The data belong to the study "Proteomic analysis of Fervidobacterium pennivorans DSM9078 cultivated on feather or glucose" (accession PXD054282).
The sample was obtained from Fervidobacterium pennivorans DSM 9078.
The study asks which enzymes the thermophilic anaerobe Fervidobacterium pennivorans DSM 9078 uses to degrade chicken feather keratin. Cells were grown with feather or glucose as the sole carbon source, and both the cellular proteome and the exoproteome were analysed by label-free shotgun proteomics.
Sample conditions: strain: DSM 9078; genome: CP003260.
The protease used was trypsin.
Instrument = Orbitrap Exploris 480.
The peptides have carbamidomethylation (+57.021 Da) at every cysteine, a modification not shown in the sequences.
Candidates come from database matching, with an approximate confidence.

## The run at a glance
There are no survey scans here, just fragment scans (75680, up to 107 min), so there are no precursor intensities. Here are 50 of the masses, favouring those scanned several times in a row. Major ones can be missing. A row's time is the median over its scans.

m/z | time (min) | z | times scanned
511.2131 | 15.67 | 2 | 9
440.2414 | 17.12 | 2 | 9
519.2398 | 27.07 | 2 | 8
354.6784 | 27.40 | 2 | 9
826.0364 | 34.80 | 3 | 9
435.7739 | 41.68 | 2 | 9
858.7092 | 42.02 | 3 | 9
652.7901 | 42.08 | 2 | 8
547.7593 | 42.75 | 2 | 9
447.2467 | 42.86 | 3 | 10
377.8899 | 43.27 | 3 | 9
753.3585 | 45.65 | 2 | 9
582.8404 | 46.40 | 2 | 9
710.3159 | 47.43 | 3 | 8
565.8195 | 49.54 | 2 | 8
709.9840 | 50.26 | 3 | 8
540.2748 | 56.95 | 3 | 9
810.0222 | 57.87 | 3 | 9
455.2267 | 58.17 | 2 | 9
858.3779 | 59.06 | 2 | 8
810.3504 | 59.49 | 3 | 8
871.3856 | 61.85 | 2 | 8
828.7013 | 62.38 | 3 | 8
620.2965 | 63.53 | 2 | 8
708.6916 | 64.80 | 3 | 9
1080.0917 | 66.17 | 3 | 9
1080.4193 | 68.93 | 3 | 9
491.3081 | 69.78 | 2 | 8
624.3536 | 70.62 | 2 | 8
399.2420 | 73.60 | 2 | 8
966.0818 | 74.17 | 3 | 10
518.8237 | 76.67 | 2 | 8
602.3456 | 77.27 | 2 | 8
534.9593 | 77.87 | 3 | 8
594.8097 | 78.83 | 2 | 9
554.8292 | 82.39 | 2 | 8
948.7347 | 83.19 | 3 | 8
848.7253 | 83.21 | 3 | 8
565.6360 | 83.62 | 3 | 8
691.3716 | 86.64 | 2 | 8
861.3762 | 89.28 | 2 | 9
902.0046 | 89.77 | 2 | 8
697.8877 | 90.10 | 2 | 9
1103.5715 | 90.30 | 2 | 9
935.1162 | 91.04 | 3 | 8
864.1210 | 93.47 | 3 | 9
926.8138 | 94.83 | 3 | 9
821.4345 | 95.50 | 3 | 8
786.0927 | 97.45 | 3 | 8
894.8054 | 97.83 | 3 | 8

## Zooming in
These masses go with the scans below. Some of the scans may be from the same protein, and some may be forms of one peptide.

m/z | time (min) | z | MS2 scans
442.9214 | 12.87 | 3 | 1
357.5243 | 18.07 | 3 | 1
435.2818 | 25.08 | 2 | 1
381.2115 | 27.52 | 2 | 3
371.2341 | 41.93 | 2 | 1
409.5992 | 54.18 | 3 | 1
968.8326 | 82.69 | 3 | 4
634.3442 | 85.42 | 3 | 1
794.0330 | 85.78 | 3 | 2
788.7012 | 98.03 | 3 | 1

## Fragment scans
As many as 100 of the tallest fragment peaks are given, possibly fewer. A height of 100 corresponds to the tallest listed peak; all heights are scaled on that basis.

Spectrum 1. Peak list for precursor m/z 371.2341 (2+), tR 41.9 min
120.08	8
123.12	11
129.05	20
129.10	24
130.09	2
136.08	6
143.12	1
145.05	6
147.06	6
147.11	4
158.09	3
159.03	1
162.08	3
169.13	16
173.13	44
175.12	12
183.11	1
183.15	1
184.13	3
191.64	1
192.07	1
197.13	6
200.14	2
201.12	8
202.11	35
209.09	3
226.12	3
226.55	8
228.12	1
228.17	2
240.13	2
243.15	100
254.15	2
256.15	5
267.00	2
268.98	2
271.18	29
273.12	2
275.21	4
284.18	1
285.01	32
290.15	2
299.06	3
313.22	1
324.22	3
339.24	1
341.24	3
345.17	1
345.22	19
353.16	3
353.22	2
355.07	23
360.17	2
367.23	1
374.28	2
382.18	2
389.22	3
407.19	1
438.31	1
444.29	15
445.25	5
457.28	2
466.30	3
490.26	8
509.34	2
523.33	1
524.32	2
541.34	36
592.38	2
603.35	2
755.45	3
Fragment ions: 158.09: y1-NH3, 173.13: a2, 175.12: y1, 183.11: b2-H2O, 201.12: b2, 254.15: internal-PVG, 271.18: y5^2+, 345.22: y3, 367.23: internal-LPVG, 444.29: y4, 524.32: y5-NH3, 541.34: y5
First choice: SLPVGLR
Probability correct: 0.65

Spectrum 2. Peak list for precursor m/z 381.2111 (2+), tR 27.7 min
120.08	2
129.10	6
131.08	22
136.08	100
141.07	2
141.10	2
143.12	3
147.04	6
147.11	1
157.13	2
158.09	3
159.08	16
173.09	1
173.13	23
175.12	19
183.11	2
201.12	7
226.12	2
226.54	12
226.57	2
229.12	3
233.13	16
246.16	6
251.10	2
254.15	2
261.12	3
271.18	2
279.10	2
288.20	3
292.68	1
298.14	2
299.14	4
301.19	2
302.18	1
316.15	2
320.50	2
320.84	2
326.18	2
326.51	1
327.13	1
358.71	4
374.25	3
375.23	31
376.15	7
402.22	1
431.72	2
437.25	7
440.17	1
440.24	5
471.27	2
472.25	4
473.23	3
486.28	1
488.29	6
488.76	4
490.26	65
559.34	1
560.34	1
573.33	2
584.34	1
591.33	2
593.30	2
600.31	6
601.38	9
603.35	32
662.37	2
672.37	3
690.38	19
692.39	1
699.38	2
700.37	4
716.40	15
Fragment ions: 131.08: a2, 141.07: b2-H2O, 158.09: y1-NH3, 159.08: b2, 173.13: internal-SI-CO, 175.12: y1, 183.11: internal-SI-H2O, 201.12: internal-SI, 229.12: internal-ID, 254.15: b3-H2O, 271.18: y2-NH3, 288.20: y2, 298.14: internal-SID-H2O, 302.18: y5^2+, 316.15: internal-SID, 375.23: y3, 472.25: y4-H2O, 473.23: y4-NH3, 490.26: y4, 603.35: y5, 672.37: y6-H2O, 690.38: y6
First choice: ASIDSLR
Probability correct: 0.99
Apparently also in the isolation window: YPYDLNKAR, charge 3, m/z 380.53; its peaks: 246.16: y2, 261.12: b2, 374.25: y3, 488.29: y4, 601.38: y5, 716.40: y6

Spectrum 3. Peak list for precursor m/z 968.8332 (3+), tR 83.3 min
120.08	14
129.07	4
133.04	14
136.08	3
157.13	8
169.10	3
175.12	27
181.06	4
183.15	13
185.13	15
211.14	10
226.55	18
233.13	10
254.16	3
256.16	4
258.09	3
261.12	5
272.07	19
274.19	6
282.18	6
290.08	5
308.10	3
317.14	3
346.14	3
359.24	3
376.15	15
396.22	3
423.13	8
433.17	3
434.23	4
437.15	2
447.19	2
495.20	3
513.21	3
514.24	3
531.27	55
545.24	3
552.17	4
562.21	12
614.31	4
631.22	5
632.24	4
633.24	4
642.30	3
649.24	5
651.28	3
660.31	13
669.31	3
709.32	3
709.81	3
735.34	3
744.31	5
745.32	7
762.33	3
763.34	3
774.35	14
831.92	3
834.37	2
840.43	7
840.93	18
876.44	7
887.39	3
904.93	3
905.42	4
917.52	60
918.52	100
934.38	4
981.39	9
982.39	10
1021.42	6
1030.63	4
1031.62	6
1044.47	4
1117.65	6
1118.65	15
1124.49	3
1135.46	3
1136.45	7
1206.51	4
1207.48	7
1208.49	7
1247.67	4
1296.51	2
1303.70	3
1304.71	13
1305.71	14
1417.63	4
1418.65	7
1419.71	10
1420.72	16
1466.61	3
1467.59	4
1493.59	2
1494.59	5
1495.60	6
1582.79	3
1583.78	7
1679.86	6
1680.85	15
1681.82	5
Fragment ions: no ion series assigned
First choice: no confident match

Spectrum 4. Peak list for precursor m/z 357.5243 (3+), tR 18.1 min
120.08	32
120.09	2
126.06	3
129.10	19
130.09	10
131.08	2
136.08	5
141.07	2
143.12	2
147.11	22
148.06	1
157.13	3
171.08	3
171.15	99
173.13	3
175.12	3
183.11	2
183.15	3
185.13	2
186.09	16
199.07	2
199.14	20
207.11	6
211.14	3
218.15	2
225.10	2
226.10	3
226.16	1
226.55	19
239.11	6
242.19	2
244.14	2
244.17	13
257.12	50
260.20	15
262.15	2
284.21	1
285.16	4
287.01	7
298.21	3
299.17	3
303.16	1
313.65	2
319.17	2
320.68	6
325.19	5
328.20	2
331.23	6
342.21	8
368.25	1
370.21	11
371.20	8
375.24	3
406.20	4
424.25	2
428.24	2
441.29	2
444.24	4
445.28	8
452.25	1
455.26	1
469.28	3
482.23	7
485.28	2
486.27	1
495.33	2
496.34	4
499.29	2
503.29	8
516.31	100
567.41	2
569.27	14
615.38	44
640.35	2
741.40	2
Fragment ions: 175.12: y1, 199.07: b2-H2O, 244.14: y2-H2O, 262.15: y2, 320.68: y5^2+, 371.20: y6^2+, 375.24: y3, 485.28: y4-H2O, 486.27: y4-NH3, 503.29: y4, 640.35: y5, 741.40: y6
First choice: ESITHQISR
Probability correct: 0.90
Apparently also in the isolation window: VVANAIK, charge 2, m/z 357.73; its peaks: 147.11: y1, 199.14: b2, 260.20: y2, 331.23: y3, 445.28: y4, 455.26: b5, 516.31: y5, 615.38: y6

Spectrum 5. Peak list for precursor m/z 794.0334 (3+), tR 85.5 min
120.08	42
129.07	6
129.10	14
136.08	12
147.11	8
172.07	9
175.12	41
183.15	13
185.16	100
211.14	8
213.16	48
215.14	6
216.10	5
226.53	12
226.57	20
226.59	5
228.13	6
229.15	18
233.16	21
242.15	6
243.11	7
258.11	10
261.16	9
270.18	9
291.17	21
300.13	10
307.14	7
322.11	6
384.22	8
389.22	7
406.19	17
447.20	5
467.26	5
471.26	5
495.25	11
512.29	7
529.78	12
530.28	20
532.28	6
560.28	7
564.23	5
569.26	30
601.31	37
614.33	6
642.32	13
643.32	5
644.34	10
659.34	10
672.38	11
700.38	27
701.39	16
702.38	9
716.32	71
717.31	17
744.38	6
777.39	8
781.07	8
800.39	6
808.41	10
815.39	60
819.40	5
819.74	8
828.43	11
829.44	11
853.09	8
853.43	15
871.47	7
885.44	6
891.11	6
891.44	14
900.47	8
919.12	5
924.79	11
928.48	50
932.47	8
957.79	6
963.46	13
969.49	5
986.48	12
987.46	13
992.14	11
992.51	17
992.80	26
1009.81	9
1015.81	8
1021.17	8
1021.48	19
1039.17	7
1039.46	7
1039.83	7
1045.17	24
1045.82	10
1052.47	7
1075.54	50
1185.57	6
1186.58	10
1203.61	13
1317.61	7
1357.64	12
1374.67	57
Fragment ions: 120.08: imm F, 129.10: y1-H2O, 136.08: imm Y, 147.11: y1, 233.16: a2, 261.16: b2, 300.13: y4^2+, 307.14: y2, 389.22: b3, 891.44: b14^2+, 987.46: y7
First choice: FLQEQLNEFDEM[Oxidation]LKEYCK
Probability correct: 0.90
Apparently also in the isolation window: IVGNQFLVFYDGSK, charge 2, m/z 793.91; its peaks: 213.16: b2, 270.18: b3, 291.17: y3, 384.22: b4, 406.19: y4, 512.29: b5, 569.26: y5, 716.32: y6, 815.39: y7, 928.48: y8, 1075.54: y9, 1203.61: y10, 1374.67: y12

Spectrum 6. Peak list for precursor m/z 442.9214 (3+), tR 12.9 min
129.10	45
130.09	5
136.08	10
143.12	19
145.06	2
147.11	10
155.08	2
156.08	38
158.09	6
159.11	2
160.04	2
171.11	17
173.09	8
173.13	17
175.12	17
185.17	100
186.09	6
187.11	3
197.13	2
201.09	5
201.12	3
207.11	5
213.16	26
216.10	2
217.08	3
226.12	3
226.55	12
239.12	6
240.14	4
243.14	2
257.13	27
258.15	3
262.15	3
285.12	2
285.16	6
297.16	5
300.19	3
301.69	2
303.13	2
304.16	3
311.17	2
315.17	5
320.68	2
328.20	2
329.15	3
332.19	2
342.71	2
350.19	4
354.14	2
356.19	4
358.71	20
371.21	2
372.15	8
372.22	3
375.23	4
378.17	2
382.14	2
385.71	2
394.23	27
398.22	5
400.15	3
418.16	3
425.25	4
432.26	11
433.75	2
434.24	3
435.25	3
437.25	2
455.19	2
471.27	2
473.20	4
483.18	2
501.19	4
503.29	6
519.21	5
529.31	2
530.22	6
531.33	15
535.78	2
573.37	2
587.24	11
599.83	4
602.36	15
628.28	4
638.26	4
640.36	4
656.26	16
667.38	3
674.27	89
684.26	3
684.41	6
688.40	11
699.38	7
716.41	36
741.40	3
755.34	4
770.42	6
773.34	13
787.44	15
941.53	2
Against scan 4, the neutral mass is about 256.19 Da heavier. Recurring here: scan 4's y1, y2, y3, y4, y5, y5^2+, y6 and y6^2+.
Fragment ions: 129.10: b2^2+, 158.09: y1-NH3, 175.12: y1, 243.14: y4-H2O^2+, 262.15: y2, 320.68: y5^2+, 371.21: y6^2+, 375.23: y3, 437.25: precursor-NH3^3+, 471.27: y8^2+, 503.29: y4, 535.78: y9^2+, 599.83: y10^2+, 640.36: y5, 741.40: y6, 941.53: y8
First choice: KKESITHQISR
Probability correct: 0.90
Apparently also in the isolation window: VANAVKER, charge 2, m/z 443.76; its peaks: 171.11: b2, 285.16: b3, 304.16: y2, 356.19: b4, 432.26: y3, 531.33: y4, 602.36: y5, 716.41: y6, 787.44: y7

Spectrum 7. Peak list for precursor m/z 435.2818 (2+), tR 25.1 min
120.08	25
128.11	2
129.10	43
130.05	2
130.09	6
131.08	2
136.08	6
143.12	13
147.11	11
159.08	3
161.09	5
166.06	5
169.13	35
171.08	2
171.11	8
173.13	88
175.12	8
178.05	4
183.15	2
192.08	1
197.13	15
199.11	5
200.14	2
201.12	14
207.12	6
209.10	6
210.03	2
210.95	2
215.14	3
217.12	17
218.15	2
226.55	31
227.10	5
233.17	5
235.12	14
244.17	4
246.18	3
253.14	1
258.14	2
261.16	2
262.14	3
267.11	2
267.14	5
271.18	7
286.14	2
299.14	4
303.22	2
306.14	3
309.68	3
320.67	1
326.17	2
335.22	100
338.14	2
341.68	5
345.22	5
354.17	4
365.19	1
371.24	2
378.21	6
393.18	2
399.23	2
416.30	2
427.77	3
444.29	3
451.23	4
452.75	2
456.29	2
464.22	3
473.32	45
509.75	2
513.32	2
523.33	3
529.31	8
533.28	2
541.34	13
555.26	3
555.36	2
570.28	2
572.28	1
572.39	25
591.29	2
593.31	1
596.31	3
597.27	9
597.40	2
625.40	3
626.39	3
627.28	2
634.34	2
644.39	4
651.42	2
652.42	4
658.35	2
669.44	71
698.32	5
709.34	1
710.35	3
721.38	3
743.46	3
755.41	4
Fragment ions: 129.10: y1-H2O, 130.09: y1-NH3, 147.11: y1, 169.13: internal-PV-CO, 173.13: a2, 197.13: internal-PV, 201.12: b2, 303.22: y2, 335.22: y6^2+, 416.30: y3, 456.29: y4-NH3, 473.32: y4, 523.33: internal-PVGLR, 555.36: y5-NH3, 572.39: y5, 652.42: y6-NH3, 669.44: y6
First choice: SLPVGLRK
Probability correct: 0.99
Apparently also in the isolation window: AVAYAMDK, charge 2, m/z 434.72; its peaks: 171.11: b2, 262.14: y2, 393.18: y3, 464.22: y4, 627.28: y5, 698.32: y6

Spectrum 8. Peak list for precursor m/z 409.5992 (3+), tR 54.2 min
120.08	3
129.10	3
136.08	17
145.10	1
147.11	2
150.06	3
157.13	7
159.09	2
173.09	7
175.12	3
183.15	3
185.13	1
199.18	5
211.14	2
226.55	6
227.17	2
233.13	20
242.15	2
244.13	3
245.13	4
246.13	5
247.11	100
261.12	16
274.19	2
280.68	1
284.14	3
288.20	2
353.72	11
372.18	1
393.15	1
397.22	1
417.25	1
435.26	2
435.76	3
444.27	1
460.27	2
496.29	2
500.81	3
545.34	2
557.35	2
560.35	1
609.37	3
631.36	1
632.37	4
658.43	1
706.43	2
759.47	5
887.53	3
Fragment ions: 175.12: y1, 199.18: a2, 227.17: b2, 288.20: y2, 417.25: y3, 435.26: y7-H2O^2+, 435.76: y7-NH3^2+, 444.27: y7^2+, 500.81: y8^2+, 545.34: y4, 557.35: y9^2+, 658.43: y5, 759.47: y6, 887.53: y7
First choice: ILIQTIKELR
Probability correct: 0.90

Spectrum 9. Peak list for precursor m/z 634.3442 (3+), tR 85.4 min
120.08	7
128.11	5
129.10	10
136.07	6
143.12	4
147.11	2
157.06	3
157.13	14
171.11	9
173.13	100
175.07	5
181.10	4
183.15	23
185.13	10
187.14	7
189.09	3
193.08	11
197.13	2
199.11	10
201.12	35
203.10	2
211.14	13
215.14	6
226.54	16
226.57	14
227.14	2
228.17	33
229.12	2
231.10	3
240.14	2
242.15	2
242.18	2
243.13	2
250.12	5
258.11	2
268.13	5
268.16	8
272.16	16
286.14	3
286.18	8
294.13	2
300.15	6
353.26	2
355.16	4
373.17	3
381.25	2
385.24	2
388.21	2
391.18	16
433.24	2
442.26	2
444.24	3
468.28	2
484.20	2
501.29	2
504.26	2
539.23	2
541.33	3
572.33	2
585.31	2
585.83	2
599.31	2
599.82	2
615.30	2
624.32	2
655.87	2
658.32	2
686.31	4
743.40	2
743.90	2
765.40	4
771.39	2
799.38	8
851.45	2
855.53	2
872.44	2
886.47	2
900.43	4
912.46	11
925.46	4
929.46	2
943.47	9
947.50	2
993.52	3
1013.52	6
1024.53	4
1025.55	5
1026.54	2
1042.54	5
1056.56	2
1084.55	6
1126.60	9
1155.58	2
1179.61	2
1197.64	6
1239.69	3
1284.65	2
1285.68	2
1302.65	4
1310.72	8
Fragment ions: 120.08: imm F, 136.07: imm Y, 173.13: a2, 175.07: y2-H2O, 193.08: y2, 201.12: b2, 268.13: internal-PTS-H2O, 268.16: internal-ALT-H2O, 272.16: b3, 286.14: internal-PTS, 286.18: internal-ALT, 294.13: y3, 373.17: y4-H2O, 385.24: b4, 391.18: y4, 468.28: b5-H2O, 501.29: internal-HHIL, 504.26: y5, 539.23: internal-YTHH, 1155.58: y10, 1302.65: y11
First choice: SIALTIFYTHHILPTSS
Probability correct: 0.99

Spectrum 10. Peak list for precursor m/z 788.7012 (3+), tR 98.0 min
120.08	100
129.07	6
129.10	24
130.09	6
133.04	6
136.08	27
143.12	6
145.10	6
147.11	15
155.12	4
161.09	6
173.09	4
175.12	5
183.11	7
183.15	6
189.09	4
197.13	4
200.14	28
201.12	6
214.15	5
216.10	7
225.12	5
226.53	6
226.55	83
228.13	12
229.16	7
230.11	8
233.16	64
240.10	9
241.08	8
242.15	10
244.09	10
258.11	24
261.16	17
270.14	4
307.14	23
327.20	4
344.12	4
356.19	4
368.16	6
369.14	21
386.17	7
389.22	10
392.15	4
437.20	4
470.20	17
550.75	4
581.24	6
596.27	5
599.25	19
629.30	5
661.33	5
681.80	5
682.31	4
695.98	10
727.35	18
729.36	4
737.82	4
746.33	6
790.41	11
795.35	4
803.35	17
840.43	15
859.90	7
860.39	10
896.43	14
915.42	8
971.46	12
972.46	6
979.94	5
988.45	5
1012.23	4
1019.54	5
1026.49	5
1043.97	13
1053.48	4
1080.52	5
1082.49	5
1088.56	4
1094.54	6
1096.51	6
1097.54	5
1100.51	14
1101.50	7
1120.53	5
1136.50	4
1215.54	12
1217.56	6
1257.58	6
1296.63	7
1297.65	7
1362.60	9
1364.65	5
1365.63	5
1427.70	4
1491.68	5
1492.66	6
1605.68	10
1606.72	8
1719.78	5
Against scan 5, this peptide measures about 16.00 Da lighter. Shared peaks include scan 5's b2, b3, y1 and y2. Moved by the same mass: that scan's y7 to 971.46.
Fragment ions: 120.08: imm F, 129.10: y1-H2O, 130.09: y1-NH3, 133.04: imm C(cam), 136.08: imm Y, 147.11: y1, 200.14: internal-LN-CO, 214.15: internal-LQ-CO, 216.10: internal-NE-CO, 228.13: internal-LN, 230.11: internal-QE-CO, 233.16: a2, 240.10: internal-QE-H2O, 242.15: internal-LQ, 244.09: internal-NE, 258.11: internal-QE, 261.16: b2, 307.14: y2, 356.19: internal-QLN, 368.16: internal-QEQ-H2O, 386.17: internal-QEQ, 389.22: b3, 392.15: internal-EFD, 470.20: y3, 550.75: y8^2+, 581.24: y4-H2O, 599.25: y4, 629.30: b5-NH3, 681.80: y10^2+, 727.35: y5, 737.82: y11-NH3^2+, 746.33: y11^2+, 803.35: y12^2+, 840.43: y6, 859.90: y13^2+, 860.39: y13^2+ isotope, 915.42: y14-NH3^2+, 971.46: y7, 979.94: y15-NH3^2+, 988.45: y15^2+, 1043.97: y16-NH3^2+, 1082.49: y8-H2O, 1100.51: y8, 1215.54: y9, 1362.60: y10, 1491.68: y11, 1605.68: y12
First choice: FLQEQLNEFDEMLKEYCK
Probability correct: 0.99

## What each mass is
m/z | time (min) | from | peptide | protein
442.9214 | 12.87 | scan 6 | KKESITHQISR | Transposase (G6HR16)
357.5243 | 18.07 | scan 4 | ESITHQISR | Transposase (G6HR16)
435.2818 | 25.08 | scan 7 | SLPVGLRK | Transposase (G6HR16)
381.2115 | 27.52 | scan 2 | ASIDSLR | Transposase (G6HR16)
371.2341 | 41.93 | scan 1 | SLPVGLR (uncertain) | Transposase (G6HR16), if the peptide is right
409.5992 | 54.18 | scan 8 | ILIQTIKELR | Transposase (G6HR16)
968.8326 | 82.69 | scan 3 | unknown | -
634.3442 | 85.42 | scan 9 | SIALTIFYTHHILPTSS | Transposase (G6HR16)
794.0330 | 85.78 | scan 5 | FLQEQLNEFDEM[Oxidation]LKEYCK | Transposase (G6HR16) (or a close relative)
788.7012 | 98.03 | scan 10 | FLQEQLNEFDEMLKEYCK | Transposase (G6HR16) (or a close relative)

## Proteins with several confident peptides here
- Scans 2, 4, 5, 6, 7, 8, 9 and 10: 7 peptides of Transposase (Ferpe_0275, G6HR16). These scans cover residues 93-100, 110-126, 138-148, 191-197 and 233-260 of its 405 residues. 1 of the peptides could also come from a close relative. Scan 1 may belong here too.